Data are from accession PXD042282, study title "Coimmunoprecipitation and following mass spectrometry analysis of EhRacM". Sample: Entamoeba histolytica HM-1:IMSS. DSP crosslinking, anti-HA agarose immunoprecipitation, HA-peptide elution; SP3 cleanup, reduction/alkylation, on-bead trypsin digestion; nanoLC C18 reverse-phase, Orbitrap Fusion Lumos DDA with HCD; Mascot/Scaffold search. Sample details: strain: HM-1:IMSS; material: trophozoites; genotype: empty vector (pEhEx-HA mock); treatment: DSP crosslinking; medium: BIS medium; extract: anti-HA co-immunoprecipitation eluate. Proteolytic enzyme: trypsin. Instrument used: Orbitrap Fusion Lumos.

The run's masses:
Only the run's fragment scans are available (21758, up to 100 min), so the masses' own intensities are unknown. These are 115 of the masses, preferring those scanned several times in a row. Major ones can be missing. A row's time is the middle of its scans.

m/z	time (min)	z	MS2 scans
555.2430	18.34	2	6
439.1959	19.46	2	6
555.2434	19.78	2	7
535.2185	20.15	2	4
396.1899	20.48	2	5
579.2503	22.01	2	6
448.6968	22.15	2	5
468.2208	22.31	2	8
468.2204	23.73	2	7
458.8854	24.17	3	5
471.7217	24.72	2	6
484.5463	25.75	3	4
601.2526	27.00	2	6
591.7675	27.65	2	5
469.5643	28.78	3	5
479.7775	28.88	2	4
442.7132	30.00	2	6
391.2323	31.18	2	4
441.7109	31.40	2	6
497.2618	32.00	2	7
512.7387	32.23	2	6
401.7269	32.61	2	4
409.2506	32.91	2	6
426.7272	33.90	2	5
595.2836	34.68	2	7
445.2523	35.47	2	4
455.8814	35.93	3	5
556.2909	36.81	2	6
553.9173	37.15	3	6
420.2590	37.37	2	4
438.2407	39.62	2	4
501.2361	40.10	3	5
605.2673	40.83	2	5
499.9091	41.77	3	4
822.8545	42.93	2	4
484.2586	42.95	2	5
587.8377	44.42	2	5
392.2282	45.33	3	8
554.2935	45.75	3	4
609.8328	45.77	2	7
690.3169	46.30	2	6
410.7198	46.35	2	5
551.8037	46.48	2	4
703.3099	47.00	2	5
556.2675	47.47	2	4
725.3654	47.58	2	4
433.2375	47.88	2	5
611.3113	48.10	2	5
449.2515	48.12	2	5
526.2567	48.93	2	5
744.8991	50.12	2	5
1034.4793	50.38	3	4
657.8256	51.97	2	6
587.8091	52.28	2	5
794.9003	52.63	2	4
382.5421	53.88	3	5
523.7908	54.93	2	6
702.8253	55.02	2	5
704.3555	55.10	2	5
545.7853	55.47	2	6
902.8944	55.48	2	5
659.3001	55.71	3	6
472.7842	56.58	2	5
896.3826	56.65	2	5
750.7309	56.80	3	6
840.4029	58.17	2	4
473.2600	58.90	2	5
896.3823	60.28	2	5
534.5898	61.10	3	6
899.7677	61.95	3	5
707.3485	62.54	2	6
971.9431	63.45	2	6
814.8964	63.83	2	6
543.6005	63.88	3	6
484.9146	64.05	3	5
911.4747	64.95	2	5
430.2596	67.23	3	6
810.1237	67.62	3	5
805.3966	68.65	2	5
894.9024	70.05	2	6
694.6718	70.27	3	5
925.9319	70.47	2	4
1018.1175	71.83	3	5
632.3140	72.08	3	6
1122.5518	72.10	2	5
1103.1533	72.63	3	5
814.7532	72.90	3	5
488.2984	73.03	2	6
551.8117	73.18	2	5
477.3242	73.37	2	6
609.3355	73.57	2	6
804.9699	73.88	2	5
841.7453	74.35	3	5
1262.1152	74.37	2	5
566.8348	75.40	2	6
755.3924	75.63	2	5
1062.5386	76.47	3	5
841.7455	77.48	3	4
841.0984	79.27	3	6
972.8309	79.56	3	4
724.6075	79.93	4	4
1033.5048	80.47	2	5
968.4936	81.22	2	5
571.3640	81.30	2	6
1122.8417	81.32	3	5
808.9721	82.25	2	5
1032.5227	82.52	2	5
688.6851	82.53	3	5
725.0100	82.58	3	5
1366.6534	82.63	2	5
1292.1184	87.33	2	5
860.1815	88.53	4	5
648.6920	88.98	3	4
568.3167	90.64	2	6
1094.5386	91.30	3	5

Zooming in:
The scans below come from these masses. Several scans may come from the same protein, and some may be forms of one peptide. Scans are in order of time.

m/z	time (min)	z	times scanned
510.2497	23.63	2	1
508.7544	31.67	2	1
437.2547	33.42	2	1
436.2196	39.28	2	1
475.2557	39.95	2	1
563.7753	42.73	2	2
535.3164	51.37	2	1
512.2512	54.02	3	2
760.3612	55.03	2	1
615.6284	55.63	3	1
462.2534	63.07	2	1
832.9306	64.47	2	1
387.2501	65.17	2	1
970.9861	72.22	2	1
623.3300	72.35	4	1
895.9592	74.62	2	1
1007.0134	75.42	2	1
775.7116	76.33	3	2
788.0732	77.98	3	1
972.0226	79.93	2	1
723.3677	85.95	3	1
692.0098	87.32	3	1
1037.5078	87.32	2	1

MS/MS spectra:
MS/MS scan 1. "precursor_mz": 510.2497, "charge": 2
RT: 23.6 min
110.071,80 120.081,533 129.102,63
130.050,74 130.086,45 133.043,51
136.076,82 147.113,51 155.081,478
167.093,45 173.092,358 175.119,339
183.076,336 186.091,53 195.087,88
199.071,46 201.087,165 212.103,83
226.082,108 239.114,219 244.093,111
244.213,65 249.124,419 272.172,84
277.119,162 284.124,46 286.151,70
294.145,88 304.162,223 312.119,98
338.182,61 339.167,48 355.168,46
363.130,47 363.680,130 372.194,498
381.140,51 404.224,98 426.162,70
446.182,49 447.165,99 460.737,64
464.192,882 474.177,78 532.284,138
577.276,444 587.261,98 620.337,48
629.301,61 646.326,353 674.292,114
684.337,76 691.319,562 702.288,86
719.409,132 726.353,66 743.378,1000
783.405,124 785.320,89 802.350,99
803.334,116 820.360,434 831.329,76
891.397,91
Top candidate: FEPNQTQR
Confidence: secure, 99%
Fragment ions:
imm F	120.08
y1	175.12
a2	249.12
b2	277.12
y2-NH3	286.15
y6-NH3(2+)	363.68
y6(2+)	372.19
y3	404.22
y4	532.28
y5-NH3	629.30
y5	646.33
y6-NH3	726.35
y6	743.38
Another precursor seems to contribute: EAENIC(+57.02)ER (2+), giving b2 201.09, y2 304.16, y3 464.19, y4 577.28, y5 691.32, y6 820.36, y7 891.40

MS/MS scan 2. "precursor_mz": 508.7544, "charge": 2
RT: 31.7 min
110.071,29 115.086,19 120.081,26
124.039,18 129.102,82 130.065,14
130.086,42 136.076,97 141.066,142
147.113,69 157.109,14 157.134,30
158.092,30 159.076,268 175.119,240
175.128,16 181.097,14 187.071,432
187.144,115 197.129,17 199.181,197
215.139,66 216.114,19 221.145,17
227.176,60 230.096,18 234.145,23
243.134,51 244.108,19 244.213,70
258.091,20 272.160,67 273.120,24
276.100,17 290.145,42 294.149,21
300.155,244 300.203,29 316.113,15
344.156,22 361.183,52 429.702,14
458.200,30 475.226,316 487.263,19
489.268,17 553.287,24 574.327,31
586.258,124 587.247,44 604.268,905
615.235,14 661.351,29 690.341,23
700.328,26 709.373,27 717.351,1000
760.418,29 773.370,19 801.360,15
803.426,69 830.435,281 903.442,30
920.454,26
Top candidate: GEIIENADR
Confidence: secure, 99%
Fragment ions:
y1-H2O	157.11
y1-NH3	158.09
a2	159.08
y1	175.12
b2	187.07
internal II-CO	199.18
internal EI-CO	215.14
internal II	227.18
internal EI	243.13
a3	272.16
y2-NH3	273.12
y2	290.15
b3	300.16
y3-NH3	344.16
y3	361.18
y4-NH3	458.20
y4	475.23
y5-H2O	586.26
y5-NH3	587.25
y5	604.27
y6-NH3	700.33
y6	717.35
y7	830.44

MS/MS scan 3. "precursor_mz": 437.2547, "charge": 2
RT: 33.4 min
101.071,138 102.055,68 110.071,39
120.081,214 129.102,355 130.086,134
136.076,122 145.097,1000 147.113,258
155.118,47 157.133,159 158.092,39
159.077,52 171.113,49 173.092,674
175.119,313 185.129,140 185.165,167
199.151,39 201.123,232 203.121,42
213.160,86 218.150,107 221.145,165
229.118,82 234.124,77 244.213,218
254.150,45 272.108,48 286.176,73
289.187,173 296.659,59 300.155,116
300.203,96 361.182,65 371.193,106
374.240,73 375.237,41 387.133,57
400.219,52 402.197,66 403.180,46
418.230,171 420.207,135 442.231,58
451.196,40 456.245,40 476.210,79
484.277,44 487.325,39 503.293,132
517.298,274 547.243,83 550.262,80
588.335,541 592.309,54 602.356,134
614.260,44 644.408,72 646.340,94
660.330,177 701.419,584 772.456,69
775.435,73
Top candidate: TALAVEAAK
Confidence: secure, 99%
Fragment ions:
imm E	102.06
y1-H2O	129.10
y1-NH3	130.09
a2	145.10
y1	147.11
internal AL-CO	157.13
internal AV	171.11
b2	173.09
internal AL	185.13
y2-NH3	201.12
y2	218.15
internal VE	229.12
b3	286.18
y3	289.19
internal AVE	300.16
internal AVEA	371.19
y4-H2O	400.22
y4	418.23
y5	517.30
y6	588.34
y7	701.42
y8	772.46

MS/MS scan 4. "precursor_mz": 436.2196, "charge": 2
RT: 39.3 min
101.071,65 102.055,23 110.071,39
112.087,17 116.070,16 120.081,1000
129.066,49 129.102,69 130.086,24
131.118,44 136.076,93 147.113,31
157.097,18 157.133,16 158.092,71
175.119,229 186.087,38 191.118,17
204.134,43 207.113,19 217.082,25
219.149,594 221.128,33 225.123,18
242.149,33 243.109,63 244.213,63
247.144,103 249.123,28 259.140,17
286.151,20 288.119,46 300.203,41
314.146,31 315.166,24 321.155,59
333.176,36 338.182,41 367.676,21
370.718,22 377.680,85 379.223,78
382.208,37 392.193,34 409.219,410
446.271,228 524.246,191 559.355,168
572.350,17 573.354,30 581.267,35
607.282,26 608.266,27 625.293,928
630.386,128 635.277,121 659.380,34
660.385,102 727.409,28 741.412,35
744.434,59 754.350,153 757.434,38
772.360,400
Top candidate: VFTDAYR
Confidence: secure, 99%
Fragment ions:
imm R-NH3	112.09
imm F	120.08
imm Y	136.08
y1-NH3	158.09
y1	175.12
internal TD	217.08
a2	219.15
internal FT-CO	221.13
b2	247.14
internal FT	249.12
internal TDA	288.12
y2-NH3	321.16
y2	338.18
y6-H2O(2+)	377.68
y3-NH3	392.19
y3	409.22
y4	524.25
y5-H2O	607.28
y5-NH3	608.27
y5	625.29
y6-H2O	754.35
y6	772.36
Another precursor seems to contribute: GANALGLTR (2+), giving b2 129.07, b3 243.11, b4 314.15, y4 446.27, y5 559.36, y7 744.43

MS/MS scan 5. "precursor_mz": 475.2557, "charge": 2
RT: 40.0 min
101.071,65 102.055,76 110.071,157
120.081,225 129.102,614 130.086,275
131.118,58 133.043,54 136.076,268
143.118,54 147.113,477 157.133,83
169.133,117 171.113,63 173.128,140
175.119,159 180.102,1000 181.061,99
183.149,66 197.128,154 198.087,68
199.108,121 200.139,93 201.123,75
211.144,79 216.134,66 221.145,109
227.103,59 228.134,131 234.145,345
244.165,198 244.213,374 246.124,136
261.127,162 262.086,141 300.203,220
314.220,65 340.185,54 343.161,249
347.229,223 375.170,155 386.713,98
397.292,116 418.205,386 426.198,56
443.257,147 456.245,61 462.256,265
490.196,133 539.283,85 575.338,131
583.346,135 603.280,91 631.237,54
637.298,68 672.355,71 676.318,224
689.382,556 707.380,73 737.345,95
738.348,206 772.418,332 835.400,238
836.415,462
Top candidate: IM(+15.99)NIDISK
Confidence: secure, 99%
Fragment ions:
y1-H2O	129.10
y1-NH3	130.09
y1	147.11
b2-CH4SO	197.13
y2-H2O	216.13
y2	234.15
b2	261.13
internal NID	343.16
y3	347.23
b3	375.17
precursor-CH4SO(2+)	443.26
internal NIDI	456.25
y4	462.26
internal M(+15.99)NID	490.20
b5-CH4SO	539.28
y5	575.34
b5	603.28
y6-NH3	672.36
y6	689.38
y7-CH4SO	772.42
y7	836.42

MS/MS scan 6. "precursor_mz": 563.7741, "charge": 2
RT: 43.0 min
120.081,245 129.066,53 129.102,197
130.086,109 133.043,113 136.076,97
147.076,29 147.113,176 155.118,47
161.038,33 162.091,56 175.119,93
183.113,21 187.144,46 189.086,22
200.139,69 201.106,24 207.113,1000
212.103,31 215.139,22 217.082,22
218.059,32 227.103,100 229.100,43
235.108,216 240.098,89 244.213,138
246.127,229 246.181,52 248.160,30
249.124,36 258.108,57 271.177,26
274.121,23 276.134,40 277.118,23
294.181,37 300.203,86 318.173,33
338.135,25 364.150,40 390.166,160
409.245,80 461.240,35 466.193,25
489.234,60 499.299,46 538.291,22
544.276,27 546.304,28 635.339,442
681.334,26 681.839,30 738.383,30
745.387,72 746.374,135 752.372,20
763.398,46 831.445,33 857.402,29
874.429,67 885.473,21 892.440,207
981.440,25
Top candidate: SFEQPEYVK
Confidence: secure, 99%
Fragment ions:
imm F	120.08
y1-H2O	129.10
y1-NH3	130.09
imm Y	136.08
y1	147.11
a2	207.11
internal PE	227.10
b2	235.11
internal EQ-H2O	240.10
y2	246.18
internal FE-CO	249.12
internal EQ	258.11
internal FE	277.12
y5(2+)	318.17
b3	364.15
internal PEY	390.17
y3	409.25
internal PEYV	489.23
y4	538.29
y5	635.34
y6-H2O	745.39
y6-NH3	746.37
y6	763.40
y7-H2O	874.43
y7	892.44

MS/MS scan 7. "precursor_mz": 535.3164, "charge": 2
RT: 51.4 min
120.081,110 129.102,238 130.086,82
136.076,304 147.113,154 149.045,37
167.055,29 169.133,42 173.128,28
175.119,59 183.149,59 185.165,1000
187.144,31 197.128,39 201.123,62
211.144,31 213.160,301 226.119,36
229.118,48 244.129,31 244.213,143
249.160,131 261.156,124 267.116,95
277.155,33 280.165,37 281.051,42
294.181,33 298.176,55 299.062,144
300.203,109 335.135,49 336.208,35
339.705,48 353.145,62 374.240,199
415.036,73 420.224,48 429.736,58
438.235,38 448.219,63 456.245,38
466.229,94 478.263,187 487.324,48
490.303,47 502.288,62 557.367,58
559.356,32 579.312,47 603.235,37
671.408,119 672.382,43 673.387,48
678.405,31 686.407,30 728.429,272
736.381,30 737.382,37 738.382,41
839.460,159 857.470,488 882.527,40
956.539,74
Top candidate: LVEGPSILNK
Confidence: secure, 99%
Fragment ions:
y1-H2O	129.10
y1-NH3	130.09
y1	147.11
internal SI-CO	173.13
a2	185.17
internal SI	201.12
b2	213.16
internal VE	229.12
y2-NH3	244.13
y2	261.16
internal PSI-H2O	280.17
internal PSI	298.18
y6(2+)	336.21
y3	374.24
b5-H2O	478.26
y4	487.32
y6	671.41
y7	728.43
y8-H2O	839.46
y8	857.47
y9	956.54

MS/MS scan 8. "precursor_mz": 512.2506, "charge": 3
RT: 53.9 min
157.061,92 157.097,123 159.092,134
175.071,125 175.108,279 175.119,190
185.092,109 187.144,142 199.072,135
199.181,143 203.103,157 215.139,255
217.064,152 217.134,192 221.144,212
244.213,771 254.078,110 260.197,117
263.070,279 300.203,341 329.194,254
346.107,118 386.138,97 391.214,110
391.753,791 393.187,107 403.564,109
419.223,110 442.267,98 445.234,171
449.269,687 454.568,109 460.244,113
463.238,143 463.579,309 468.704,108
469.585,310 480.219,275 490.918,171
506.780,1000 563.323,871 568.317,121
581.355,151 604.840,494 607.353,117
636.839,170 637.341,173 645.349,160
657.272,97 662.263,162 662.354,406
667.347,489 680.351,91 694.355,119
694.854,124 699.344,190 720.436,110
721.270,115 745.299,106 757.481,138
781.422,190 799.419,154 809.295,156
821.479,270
Top candidate: M(+15.99)DM(+15.99)LDDALLRPGR
Confidence: secure, 99%
Fragment ions:
y1	175.12
b2-CH4SO	199.07
b2	263.07
y3	329.19
b3-CH4SO	346.11
y7(2+)	391.75
y8(2+)	449.27
y12(3+)	463.24
precursor-CH4SO(3+)	490.92
y9(2+)	506.78
y10(2+)	563.32
y5-NH3	581.36
y11-CH4SO(2+)	604.84
y11(2+)	636.84
y11(2+) isotope	637.34
y12-CH4SO(2+)	662.35
y12(2+)	694.36
y12(2+) isotope	694.85

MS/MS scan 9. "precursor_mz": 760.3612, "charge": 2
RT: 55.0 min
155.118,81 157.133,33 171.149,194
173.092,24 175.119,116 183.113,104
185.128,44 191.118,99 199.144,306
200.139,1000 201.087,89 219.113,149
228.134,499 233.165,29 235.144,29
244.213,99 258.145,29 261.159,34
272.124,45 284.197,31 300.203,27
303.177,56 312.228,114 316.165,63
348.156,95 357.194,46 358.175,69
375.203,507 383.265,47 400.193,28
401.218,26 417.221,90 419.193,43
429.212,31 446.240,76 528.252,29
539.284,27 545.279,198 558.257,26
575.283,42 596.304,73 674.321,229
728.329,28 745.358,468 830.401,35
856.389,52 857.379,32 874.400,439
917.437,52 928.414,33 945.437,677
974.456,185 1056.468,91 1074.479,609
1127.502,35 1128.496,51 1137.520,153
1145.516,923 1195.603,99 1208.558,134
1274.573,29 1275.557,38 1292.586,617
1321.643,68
Top candidate: NLFAEAEAEQNQR
Confidence: secure, 99%
Fragment ions:
internal AE-CO	173.09
y1	175.12
internal FA-CO	191.12
a2	200.14
internal AE	201.09
internal FA	219.11
b2	228.13
internal LF-CO	233.17
internal LF	261.16
internal AEA	272.12
y2	303.18
internal FAE	348.16
b3-H2O	357.19
b3-NH3	358.18
b3	375.20
y3-NH3	400.19
y3	417.22
internal FAEA	419.19
b4-NH3	429.21
b4	446.24
y4-NH3	528.25
y4	545.28
b5-NH3	558.26
b5	575.28
y5	674.32
y6-NH3	728.33
y6	745.36
y7-H2O	856.39
y7-NH3	857.38
y7	874.40
y8-NH3	928.41
y8	945.44
y9-H2O	1056.47
y9	1074.48
y10-H2O	1127.50
y10-NH3	1128.50
y10	1145.52
y11-H2O	1274.57
y11-NH3	1275.56
y11	1292.59
Another precursor seems to contribute: VVIAYGSAYGYTQK (2+), giving b2 199.14, b3 312.23, b4 383.27, y4 539.28, y5 596.30, y7 830.40, y8 917.44, y9 974.46, y10 1137.52, y11 1208.56, y12 1321.64

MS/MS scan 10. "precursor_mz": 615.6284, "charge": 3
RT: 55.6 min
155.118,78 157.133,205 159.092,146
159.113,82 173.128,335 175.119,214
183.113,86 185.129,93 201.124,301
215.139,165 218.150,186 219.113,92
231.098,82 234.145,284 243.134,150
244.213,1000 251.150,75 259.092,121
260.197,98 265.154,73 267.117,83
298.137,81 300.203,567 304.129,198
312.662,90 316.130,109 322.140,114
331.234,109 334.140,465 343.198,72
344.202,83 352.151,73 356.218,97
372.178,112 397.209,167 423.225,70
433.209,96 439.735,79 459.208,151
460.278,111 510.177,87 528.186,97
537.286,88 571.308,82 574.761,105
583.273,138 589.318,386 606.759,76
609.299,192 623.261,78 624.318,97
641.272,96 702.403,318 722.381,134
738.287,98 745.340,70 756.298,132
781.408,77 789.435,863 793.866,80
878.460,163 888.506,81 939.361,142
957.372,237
Top candidate: ENHM(+15.99)LDSNVSIEELAK
Confidence: secure, 99%
Fragment ions:
y2-NH3	201.12
y2	218.15
y3	331.23
internal IEE	372.18
internal SIEE	459.21
y4	460.28
b4-H2O	510.18
b4	528.19
y5-H2O	571.31
y5	589.32
b5-H2O	623.26
b5	641.27
y6	702.40
b6-H2O	738.29
b6	756.30
y7	789.44
y8	888.51
b8-H2O	939.36
b8	957.37

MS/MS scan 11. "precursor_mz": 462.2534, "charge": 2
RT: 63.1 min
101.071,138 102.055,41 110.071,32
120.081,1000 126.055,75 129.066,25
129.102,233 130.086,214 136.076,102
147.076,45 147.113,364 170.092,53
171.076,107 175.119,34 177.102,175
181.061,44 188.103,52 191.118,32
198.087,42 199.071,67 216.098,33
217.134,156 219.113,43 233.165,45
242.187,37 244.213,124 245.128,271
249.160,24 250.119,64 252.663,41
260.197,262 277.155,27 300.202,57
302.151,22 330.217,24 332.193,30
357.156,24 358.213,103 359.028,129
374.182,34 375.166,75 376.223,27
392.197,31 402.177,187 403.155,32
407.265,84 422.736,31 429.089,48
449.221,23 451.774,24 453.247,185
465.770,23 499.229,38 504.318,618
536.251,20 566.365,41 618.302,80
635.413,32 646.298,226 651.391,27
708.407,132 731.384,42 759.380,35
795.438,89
Top candidate: QSGFPFIK
Confidence: secure, 99%
Fragment ions:
a1	101.07
imm F	120.08
y1-H2O	129.10
y1-NH3	130.09
y1	147.11
a2	188.10
b2-H2O	198.09
b2-NH3	199.07
b2	216.10
internal FP-CO	217.13
y2-H2O	242.19
internal FP	245.13
y4(2+)	252.66
y2	260.20
internal GFP	302.15
internal PFI	358.21
internal FPF	392.20
b4-H2O	402.18
y3	407.27
internal GFPF	449.22
precursor-H2O(2+)	453.25
b5-H2O	499.23
y4	504.32
b6-H2O	646.30
y5	651.39
y6	708.41
b7-H2O	759.38
y7	795.44

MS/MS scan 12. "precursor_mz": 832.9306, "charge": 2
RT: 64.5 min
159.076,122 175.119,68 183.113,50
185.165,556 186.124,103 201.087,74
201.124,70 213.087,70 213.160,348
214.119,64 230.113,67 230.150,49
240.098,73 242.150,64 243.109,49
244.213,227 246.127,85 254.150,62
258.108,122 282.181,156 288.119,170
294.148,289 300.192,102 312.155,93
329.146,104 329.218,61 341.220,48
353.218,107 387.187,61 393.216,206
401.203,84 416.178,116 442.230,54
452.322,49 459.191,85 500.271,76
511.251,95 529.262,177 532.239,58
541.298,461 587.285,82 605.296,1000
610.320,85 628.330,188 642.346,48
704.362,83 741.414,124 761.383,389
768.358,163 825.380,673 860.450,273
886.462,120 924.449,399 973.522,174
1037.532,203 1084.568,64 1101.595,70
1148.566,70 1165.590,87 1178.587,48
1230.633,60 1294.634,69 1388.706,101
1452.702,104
Top candidate: VLSAEQLVGYPDVM(+15.99)K
Confidence: secure, 99%
Fragment ions:
internal SA	159.08
internal LS-H2O	183.11
a2	185.17
internal AE	201.09
internal LS	201.12
internal PD	213.09
b2	213.16
internal EQ-CO	230.11
y2-CH4SO	230.15
internal EQ-H2O	240.10
internal QL	242.15
internal EQ	258.11
b3-H2O	282.18
internal SAE	288.12
y2	294.15
b3	300.19
internal PDV	312.16
internal AEQ	329.15
y3-CH4SO	329.22
internal QLV	341.22
b4-H2O	353.22
y3	393.22
internal LSAE	401.20
internal SAEQ	416.18
internal AEQL	442.23
internal PDVM(+15.99)	459.19
b5	500.27
y5-CH4SO	541.30
y5-H2O	587.29
y5	605.30
b6-H2O	610.32
b6	628.33
y6-CH4SO	704.36
b7	741.41
y7-CH4SO	761.38
y6	768.36
y7	825.38
y8-CH4SO	860.45
y8	924.45
y9	1037.53
y10-CH4SO	1101.60
y10-NH3	1148.57
y10	1165.59
y11-CH4SO	1230.63
y11	1294.63
y13-CH4SO	1388.71
y13	1452.70

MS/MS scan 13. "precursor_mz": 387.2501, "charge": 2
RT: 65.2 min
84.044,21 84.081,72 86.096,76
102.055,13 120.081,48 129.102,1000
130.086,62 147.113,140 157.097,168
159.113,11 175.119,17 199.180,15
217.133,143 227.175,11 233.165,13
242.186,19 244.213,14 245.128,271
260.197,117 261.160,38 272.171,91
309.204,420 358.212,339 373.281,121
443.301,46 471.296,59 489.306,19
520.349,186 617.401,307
Top candidate: GVPFLLK
Confidence: secure, 99%
Fragment ions:
imm K-NH3	84.08
imm L/I	86.10
imm F	120.08
a2	129.10
y1-NH3	130.09
y1	147.11
b2	157.10
internal LL-CO	199.18
internal PF-CO	217.13
internal LL	227.18
internal FL-CO	233.17
y2-H2O	242.19
internal PF	245.13
y2	260.20
internal FL	261.16
y5(2+)	309.20
internal PFL	358.21
y3	373.28
internal PFLL	471.30
y4	520.35
y5	617.40

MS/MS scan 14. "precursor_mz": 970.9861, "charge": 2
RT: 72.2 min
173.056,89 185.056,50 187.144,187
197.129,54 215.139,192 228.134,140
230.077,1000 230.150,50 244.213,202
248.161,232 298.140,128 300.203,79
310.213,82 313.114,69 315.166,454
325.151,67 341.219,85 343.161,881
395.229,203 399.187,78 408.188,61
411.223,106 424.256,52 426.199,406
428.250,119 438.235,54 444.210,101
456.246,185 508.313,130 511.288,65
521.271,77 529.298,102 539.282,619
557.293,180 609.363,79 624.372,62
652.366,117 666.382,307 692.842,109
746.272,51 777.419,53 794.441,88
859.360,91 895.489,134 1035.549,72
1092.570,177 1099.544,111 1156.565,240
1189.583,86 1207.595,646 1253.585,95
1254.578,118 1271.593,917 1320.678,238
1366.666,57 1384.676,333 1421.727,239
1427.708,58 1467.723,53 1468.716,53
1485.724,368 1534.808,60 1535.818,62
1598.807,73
Top candidate: DGGLLTIN(+0.98)GGM(+15.99)TQGTLFTK
Confidence: secure, 99%
Fragment ions:
b2	173.06
internal LT-CO	187.14
internal LT-H2O	197.13
internal LT	215.14
internal GGL	228.13
b3	230.08
y2-H2O	230.15
y2	248.16
a4	315.17
b4-H2O	325.15
internal GGLL	341.22
b4	343.16
y3	395.23
a5	428.25
b5-H2O	438.24
b5	456.25
y4	508.31
a6	529.30
b6-H2O	539.28
b6	557.29
y5	609.36
b7-H2O	652.37
y6	666.38
y13(2+)	692.84
y7-NH3	777.42
y7	794.44
y8	895.49
y10-CH4SO	1035.55
y11-CH4SO	1092.57
y10	1099.54
y11	1156.57
y12-CH4SO	1207.60
y12-H2O	1253.59
y12-NH3	1254.58
y12	1271.59
y13-CH4SO	1320.68
y13-H2O	1366.67
y13	1384.68
y14-CH4SO	1421.73
y14-H2O	1467.72
y14-H2O isotope	1468.72
y14	1485.72
y15-CH4SO	1534.81
y15-CH4SO isotope	1535.82
y15	1598.81

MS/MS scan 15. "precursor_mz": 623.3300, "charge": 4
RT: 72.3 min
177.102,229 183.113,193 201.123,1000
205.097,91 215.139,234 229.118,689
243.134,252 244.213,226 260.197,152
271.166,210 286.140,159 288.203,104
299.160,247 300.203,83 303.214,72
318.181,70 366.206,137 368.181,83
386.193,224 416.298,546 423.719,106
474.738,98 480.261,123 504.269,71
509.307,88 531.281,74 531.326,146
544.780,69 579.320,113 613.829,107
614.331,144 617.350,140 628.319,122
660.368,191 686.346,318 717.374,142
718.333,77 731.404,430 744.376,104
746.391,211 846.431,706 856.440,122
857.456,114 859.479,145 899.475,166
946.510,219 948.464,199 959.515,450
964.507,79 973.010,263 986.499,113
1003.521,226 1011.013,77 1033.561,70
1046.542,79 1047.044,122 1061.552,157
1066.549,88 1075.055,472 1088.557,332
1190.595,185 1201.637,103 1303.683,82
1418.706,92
Top candidate: IDIGFFNRPTQIEIDAEDIRK
Confidence: secure, 99%
Fragment ions:
internal GF-CO	177.10
a2	201.12
internal GF	205.10
internal IE-CO	215.14
b2	229.12
internal IE	243.13
internal DIG	286.14
y2	303.21
internal IGF	318.18
y6(2+)	366.21
y3	416.30
y7(2+)	423.72
y8(2+)	480.26
y4	531.33
y9(2+)	544.78
y5	660.37
y6	731.40
y7	846.43
y15(2+)	899.48
y8	959.52
y16(2+)	973.01
y17(2+)	1046.54
y17(2+) isotope	1047.04
y18-NH3(2+)	1066.55
y18(2+)	1075.06
y9	1088.56
y10	1201.64

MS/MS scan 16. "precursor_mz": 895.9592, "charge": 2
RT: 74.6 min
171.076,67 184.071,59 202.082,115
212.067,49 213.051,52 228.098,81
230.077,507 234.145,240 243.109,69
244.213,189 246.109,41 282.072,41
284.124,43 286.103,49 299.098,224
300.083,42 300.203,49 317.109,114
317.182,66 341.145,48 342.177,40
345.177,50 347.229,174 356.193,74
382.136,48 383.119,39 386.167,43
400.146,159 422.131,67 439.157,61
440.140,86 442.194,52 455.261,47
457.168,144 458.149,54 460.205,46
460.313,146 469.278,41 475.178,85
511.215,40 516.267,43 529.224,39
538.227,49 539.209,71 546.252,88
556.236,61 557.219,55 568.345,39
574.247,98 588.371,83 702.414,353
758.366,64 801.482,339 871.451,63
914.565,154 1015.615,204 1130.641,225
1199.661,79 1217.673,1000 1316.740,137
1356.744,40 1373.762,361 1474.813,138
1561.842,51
Top candidate: NDSTGVSDTIVNQLLSK
Confidence: secure, 99%
Fragment ions:
a2	202.08
b2-H2O	212.07
b2-NH3	213.05
internal STG-H2O	228.10
b2	230.08
y2	234.15
internal NQ	243.11
internal STG	246.11
b3-H2O	299.10
b3-NH3	300.08
b3	317.11
internal VNQ	342.18
internal STGV	345.18
y3	347.23
internal NQL	356.19
b4-H2O	400.15
internal IVNQ	455.26
b5-H2O	457.17
b5-NH3	458.15
y4	460.31
internal NQLL	469.28
b5	475.18
a6	546.25
b6-H2O	556.24
b6-NH3	557.22
b6	574.25
y5	588.37
y6	702.41
y7	801.48
y8	914.57
y9	1015.62
y10	1130.64
y11-H2O	1199.66
y11	1217.67
y12	1316.74
y13-NH3	1356.74
y13	1373.76
y14	1474.81
y15	1561.84

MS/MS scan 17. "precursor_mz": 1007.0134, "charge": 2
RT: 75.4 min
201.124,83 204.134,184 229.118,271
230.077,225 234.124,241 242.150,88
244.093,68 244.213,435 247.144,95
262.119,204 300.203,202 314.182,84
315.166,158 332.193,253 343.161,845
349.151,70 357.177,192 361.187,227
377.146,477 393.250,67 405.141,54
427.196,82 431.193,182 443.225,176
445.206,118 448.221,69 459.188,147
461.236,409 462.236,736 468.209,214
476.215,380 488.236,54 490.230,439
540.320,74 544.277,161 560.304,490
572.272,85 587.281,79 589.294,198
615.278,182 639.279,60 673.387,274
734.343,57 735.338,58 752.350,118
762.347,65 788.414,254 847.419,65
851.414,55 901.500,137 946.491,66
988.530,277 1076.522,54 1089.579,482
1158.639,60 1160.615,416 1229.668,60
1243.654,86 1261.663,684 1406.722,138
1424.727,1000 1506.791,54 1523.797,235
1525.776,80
Top candidate: IDNFVYTATSLDIVEQGK
Confidence: secure, 99%
Fragment ions:
a2	201.12
y2	204.13
b2	229.12
internal DN	230.08
internal NF-CO	234.12
internal FV	247.14
internal NF	262.12
y3-H2O	314.18
a3	315.17
y3	332.19
b3	343.16
internal VEQ	357.18
internal NFV	361.19
internal DNF	377.15
y4-H2O	443.23
y4	461.24
a4	462.24
internal DNFV	476.22
b4	490.23
y5	560.30
b5-NH3	572.27
b5	589.29
y6	673.39
b6-NH3	735.34
y7	788.41
y8	901.50
y9	988.53
y10	1089.58
y11	1160.62
y12-H2O	1243.65
y12	1261.66
y13-H2O	1406.72
y13	1424.73
y14	1523.80

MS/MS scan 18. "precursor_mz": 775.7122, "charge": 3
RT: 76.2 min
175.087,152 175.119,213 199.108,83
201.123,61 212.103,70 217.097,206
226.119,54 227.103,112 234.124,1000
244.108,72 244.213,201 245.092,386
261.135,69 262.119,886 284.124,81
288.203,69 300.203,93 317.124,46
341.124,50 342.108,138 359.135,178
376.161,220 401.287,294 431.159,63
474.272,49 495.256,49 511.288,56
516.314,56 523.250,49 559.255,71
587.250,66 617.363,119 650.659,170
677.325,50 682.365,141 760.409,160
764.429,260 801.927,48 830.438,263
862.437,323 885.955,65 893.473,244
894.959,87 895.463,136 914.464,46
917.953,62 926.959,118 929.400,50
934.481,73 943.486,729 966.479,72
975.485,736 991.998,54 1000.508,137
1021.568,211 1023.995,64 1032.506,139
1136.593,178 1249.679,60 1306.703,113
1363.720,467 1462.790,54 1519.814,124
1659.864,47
Top candidate: NFNPEGM(+15.99)GVGGLDKEFTDILR
Confidence: secure, 99%
Fragment ions:
y1	175.12
internal PE-CO	199.11
internal NP	212.10
internal PE	227.10
a2	234.12
b2-H2O	244.11
b2-NH3	245.09
b2	262.12
internal PEG	284.12
y2	288.20
b3-NH3	359.14
b3	376.16
y3	401.29
internal PEGM(+15.99)	431.16
y8(2+)	511.29
y4	516.31
internal PEGM(+15.99)GV	587.25
y5	617.36
y18(3+)	650.66
y12(2+)	682.37
y14(2+)	760.41
y6	764.43
y16-CH4SO(2+)	830.44
y16(2+)	862.44
y7	893.47
y17-CH4SO(2+)	894.96
y17-CH4SO(2+) isotope	895.46
y17-H2O(2+)	917.95
y17(2+)	926.96
y18-CH4SO(2+)	943.49
y18-H2O(2+)	966.48
y18(2+)	975.49
y19-CH4SO(2+)	1000.51
y8	1021.57
y19-NH3(2+)	1024.00
y19(2+)	1032.51
y9	1136.59
y10	1249.68
y11	1306.70
y12	1363.72
y13	1462.79
y14	1519.81
y16-CH4SO	1659.86

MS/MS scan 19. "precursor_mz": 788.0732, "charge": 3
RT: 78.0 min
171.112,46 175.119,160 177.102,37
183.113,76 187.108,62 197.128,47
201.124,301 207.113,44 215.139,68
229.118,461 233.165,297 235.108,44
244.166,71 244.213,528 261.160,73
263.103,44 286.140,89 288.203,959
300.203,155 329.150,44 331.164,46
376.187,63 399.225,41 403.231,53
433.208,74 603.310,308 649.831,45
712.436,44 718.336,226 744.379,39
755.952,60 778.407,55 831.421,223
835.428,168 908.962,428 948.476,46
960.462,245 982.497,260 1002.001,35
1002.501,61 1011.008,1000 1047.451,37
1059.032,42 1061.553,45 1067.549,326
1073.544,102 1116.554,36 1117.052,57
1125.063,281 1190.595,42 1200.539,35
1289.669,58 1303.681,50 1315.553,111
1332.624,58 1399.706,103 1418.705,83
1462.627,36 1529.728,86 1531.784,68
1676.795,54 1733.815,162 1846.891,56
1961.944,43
Compared with scan 15, this peptide measures about 128.09 Da lighter. Recurring here: scan 15's b2. Shifted by that mass: that scan's y2 to 175.12 (y1 here), y3 to 288.20 (y2 here), y4 to 403.23 (y3 here), y6 to 603.31 (y5 here), y7 to 718.34 (y6 here).
Top candidate: IDIGFFNRPTQIEIDAEDIR
Confidence: secure, 99%
Fragment ions:
internal IG	171.11
y1	175.12
a2	201.12
b2	229.12
internal DIG	286.14
y2	288.20
b4	399.23
y3	403.23
internal DIGF	433.21
y5	603.31
y6	718.34
y13(2+)	778.41
y7	831.42
y14(2+)	835.43
y15(2+)	908.96
y8	960.46
y16(2+)	982.50
y17-H2O(2+)	1002.00
y17-NH3(2+)	1002.50
y17(2+)	1011.01
y18-NH3(2+)	1059.03
y18(2+)	1067.55
y9	1073.54
y19-NH3(2+)	1116.55
y19-NH3(2+) isotope	1117.05
y19(2+)	1125.06
b11	1289.67
y12	1399.71
b13	1531.78

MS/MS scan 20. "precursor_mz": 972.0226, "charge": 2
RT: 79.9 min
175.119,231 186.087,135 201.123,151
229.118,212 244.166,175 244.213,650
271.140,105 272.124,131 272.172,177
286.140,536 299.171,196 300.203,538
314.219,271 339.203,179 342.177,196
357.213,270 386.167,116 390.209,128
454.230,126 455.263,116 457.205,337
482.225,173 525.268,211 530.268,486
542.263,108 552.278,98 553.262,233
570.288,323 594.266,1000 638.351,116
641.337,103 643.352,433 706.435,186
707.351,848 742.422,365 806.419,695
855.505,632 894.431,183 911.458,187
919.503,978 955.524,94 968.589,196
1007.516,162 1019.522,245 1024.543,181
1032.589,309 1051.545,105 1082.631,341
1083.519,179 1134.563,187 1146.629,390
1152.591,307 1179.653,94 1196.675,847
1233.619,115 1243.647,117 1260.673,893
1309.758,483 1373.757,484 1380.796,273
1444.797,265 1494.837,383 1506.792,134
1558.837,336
Top candidate: IDGVNALNNILVIGM(+15.99)TNR
Confidence: secure, 99%
Fragment ions:
y1	175.12
internal NA	186.09
a2	201.12
b2	229.12
internal GVN	271.14
internal DGV	272.12
b3	286.14
internal NAL	299.17
internal LNN	342.18
internal DGVN	386.17
y3	390.21
internal LNNI	455.26
b5-NH3	482.23
y5-CH4SO	530.27
b6-H2O	552.28
b6-NH3	553.26
b6	570.29
y5	594.27
y6-CH4SO	643.35
y6	707.35
y7-CH4SO	742.42
y7	806.42
y8-CH4SO	855.51
b9-NH3	894.43
b9	911.46
y8	919.50
y9-CH4SO	968.59
b10-NH3	1007.52
b10	1024.54
y9	1032.59
y10-CH4SO	1082.63
y10	1146.63
y11-CH4SO	1196.68
y11-NH3	1243.65
y11	1260.67
y12-CH4SO	1309.76
y12	1373.76
y13-CH4SO	1380.80
y13	1444.80
y14-CH4SO	1494.84
y14	1558.84
Another precursor seems to contribute: KYPLADYSLTPSVAIVDPM(+15.99)FTM(+15.99)SLPK (3+), giving y2 244.17, b9 1051.55, y9 1083.52, b10 1152.59, b14 1506.79

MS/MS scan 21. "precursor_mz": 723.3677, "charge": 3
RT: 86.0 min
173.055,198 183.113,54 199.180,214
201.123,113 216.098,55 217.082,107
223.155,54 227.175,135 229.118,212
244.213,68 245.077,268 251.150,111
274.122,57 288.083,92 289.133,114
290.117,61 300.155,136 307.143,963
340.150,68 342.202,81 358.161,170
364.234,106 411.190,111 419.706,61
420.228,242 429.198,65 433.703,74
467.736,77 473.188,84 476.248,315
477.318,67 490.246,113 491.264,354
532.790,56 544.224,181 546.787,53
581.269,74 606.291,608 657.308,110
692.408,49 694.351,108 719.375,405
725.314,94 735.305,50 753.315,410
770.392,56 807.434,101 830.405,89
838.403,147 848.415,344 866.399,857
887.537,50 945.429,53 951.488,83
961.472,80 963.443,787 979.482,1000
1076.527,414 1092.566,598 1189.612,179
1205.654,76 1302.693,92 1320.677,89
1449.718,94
Top candidate: GDDSQLHIIILDELDAIC(+57.02)K
Confidence: secure, 99%
Fragment ions:
b2	173.06
internal II-CO	199.18
internal LD-CO	201.12
internal SQ	216.10
internal DE-CO	217.08
internal LH-CO	223.16
internal II	227.18
internal LD	229.12
internal DE	245.08
internal LH	251.15
internal IC(+57.02)	274.12
b3	288.08
y2-H2O	289.13
y2-NH3	290.12
internal LDA	300.16
y2	307.14
internal LDE-H2O	340.15
internal ILD	342.20
internal LDE	358.16
internal LHI	364.23
y3	420.23
internal ELDA	429.20
b8(2+)	433.70
internal DELD	473.19
internal LHII	477.32
b9(2+)	490.25
y4	491.26
b10(2+)	546.79
y5	606.29
y6	719.38
b7-H2O	735.31
b7	753.32
y7-H2O	830.41
a8	838.40
y7	848.42
b8	866.40
y8-H2O	945.43
a9	951.49
b9-H2O	961.47
y8	963.44
b9	979.48
y9	1076.53
b10	1092.57
y10	1189.61
b11	1205.65
y11	1302.69
b12	1320.68
b13	1449.72

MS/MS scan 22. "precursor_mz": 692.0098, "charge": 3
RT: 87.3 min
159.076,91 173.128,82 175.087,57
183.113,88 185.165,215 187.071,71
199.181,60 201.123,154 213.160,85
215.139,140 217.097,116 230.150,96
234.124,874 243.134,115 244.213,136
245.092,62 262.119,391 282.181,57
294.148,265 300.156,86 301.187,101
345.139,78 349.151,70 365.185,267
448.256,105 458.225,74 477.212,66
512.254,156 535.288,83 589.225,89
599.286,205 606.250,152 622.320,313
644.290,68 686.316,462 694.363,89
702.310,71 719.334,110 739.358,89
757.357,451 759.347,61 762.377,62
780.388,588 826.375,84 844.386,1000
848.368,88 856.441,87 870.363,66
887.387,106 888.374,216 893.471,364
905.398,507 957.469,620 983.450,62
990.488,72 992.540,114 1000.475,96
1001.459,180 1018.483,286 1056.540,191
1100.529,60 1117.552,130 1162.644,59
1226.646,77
Top candidate: NFSGAELEGLVISASSFAM(+15.99)K
Confidence: secure, 99%
Fragment ions:
internal SA	159.08
internal IS-CO	173.13
internal IS-H2O	183.11
internal LV-CO	185.17
internal EG	187.07
internal IS	201.12
internal LV	213.16
internal EL-CO	215.14
y2-CH4SO	230.15
a2	234.12
internal EL	243.13
b2-NH3	245.09
b2	262.12
y2	294.15
internal LEG	300.16
y3-CH4SO	301.19
internal SGAE	345.14
b3	349.15
y3	365.19
y4-CH4SO	448.26
b5	477.21
y4	512.25
y5-CH4SO	535.29
b6-NH3	589.23
y5	599.29
b6	606.25
y6-CH4SO	622.32
y6	686.32
b7-NH3	702.31
b7	719.33
y7	757.36
y8-CH4SO	780.39
y8-H2O	826.38
y8	844.39
b9-H2O	887.39
b9-NH3	888.37
y9-CH4SO	893.47
b9	905.40
y9	957.47
a10	990.49
y10-CH4SO	992.54
b10-H2O	1000.48
b10-NH3	1001.46
b10	1018.48
y10	1056.54
b11-NH3	1100.53
b11	1117.55
y12-CH4SO	1162.64
y12	1226.65

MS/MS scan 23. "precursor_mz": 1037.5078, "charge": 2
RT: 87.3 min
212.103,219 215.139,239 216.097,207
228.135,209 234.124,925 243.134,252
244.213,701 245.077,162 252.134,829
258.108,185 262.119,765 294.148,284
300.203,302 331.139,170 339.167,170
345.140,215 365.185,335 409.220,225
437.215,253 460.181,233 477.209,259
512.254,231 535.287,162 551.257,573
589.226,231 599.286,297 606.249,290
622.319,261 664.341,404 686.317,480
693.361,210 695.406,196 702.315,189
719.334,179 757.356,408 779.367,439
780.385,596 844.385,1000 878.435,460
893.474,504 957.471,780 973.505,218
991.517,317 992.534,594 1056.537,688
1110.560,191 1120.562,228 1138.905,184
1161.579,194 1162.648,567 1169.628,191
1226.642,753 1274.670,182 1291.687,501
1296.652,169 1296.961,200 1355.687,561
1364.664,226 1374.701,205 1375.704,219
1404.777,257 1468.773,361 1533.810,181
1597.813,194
Same neutral mass as scan 22, at another charge and at about the same time. The peaks in common include scan 22's y4, y5, y6, y7, y8, y9, y10 and y12.
Top candidate: NFSGAELEGLVISASSFAM(+15.99)K
Confidence: secure, 99%
Fragment ions:
internal EL-CO	215.14
internal SGA	216.10
a2	234.12
internal EL	243.13
internal GAE	258.11
b2	262.12
y2	294.15
b3-H2O	331.14
internal SGAE	345.14
y3	365.19
b5-NH3	460.18
b5	477.21
y4	512.25
y5-CH4SO	535.29
b6-NH3	589.23
y5	599.29
b6	606.25
y6-CH4SO	622.32
y6	686.32
y7-CH4SO	693.36
b7-NH3	702.32
b7	719.33
y7	757.36
y8-CH4SO	780.39
y8	844.39
y9-CH4SO	893.47
y9	957.47
y10-CH4SO	992.53
y10	1056.54
y12-CH4SO	1162.65
y11	1169.63
y12	1226.64
y13-CH4SO	1291.69
y13	1355.69
y14-CH4SO	1404.78
y14	1468.77
y15-CH4SO	1533.81
y15	1597.81

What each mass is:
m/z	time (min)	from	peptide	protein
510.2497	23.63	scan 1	FEPNQTQR	Vesicle-fusing ATPase (C4LYS4)
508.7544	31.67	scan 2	GEIIENADR	Vesicle-fusing ATPase (C4LYS4)
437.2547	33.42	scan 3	TALAVEAAK	Vesicle-fusing ATPase (C4LYS4)
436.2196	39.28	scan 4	VFTDAYR	Vesicle-fusing ATPase (C4LYS4)
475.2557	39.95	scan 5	IM(+15.99)NIDISK	Vesicle-fusing ATPase (C4LYS4)
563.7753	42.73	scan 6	SFEQPEYVK	Vesicle-fusing ATPase (C4LYS4)
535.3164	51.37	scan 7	LVEGPSILNK	Vesicle-fusing ATPase (C4LYS4)
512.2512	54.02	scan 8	M(+15.99)DM(+15.99)LDDALLRPGR	Vesicle-fusing ATPase (C4LYS4)
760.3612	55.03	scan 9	NLFAEAEAEQNQR	Vesicle-fusing ATPase (C4LYS4)
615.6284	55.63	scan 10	ENHM(+15.99)LDSNVSIEELAK	Vesicle-fusing ATPase (C4LYS4)
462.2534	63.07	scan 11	QSGFPFIK	Vesicle-fusing ATPase (C4LYS4)
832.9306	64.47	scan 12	VLSAEQLVGYPDVM(+15.99)K	Vesicle-fusing ATPase (C4LYS4)
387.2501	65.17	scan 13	GVPFLLK	Vesicle-fusing ATPase (C4LYS4)
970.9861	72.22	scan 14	DGGLLTIN(+0.98)GGM(+15.99)TQGTLFTK	Vesicle-fusing ATPase (C4LYS4)
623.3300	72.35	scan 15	IDIGFFNRPTQIEIDAEDIRK	Vesicle-fusing ATPase (C4LYS4)
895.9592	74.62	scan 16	NDSTGVSDTIVNQLLSK	Vesicle-fusing ATPase (C4LYS4)
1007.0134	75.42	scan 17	IDNFVYTATSLDIVEQGK	Vesicle-fusing ATPase (C4LYS4)
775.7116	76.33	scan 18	NFNPEGM(+15.99)GVGGLDKEFTDILR	Vesicle-fusing ATPase (C4LYS4)
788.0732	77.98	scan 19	IDIGFFNRPTQIEIDAEDIR	Vesicle-fusing ATPase (C4LYS4)
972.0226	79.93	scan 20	IDGVNALNNILVIGM(+15.99)TNR	Vesicle-fusing ATPase (C4LYS4)
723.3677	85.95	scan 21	GDDSQLHIIILDELDAIC(+57.02)K	Vesicle-fusing ATPase (C4LYS4)
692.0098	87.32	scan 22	NFSGAELEGLVISASSFAM(+15.99)K	Vesicle-fusing ATPase (C4LYS4)
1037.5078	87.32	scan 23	NFSGAELEGLVISASSFAM(+15.99)K	Vesicle-fusing ATPase (C4LYS4)

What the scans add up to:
- Scans 1, 2, 3, 4, 5, 6, 7, 8, 9, 10, 11, 12, 13, 14, 15, 16, 17, 18, 19, 20, 21, 22 and 23: 22 peptides of Vesicle-fusing ATPase (EHI_004640, C4LYS4). These scans cover residues 32-58, 82-89, 96-116, 139-145, 156-164, 171-178, 182-221, 273-282, 293-324, 330-377, 405-420, 424-443, 534-565 and 572-578 of its 736 residues.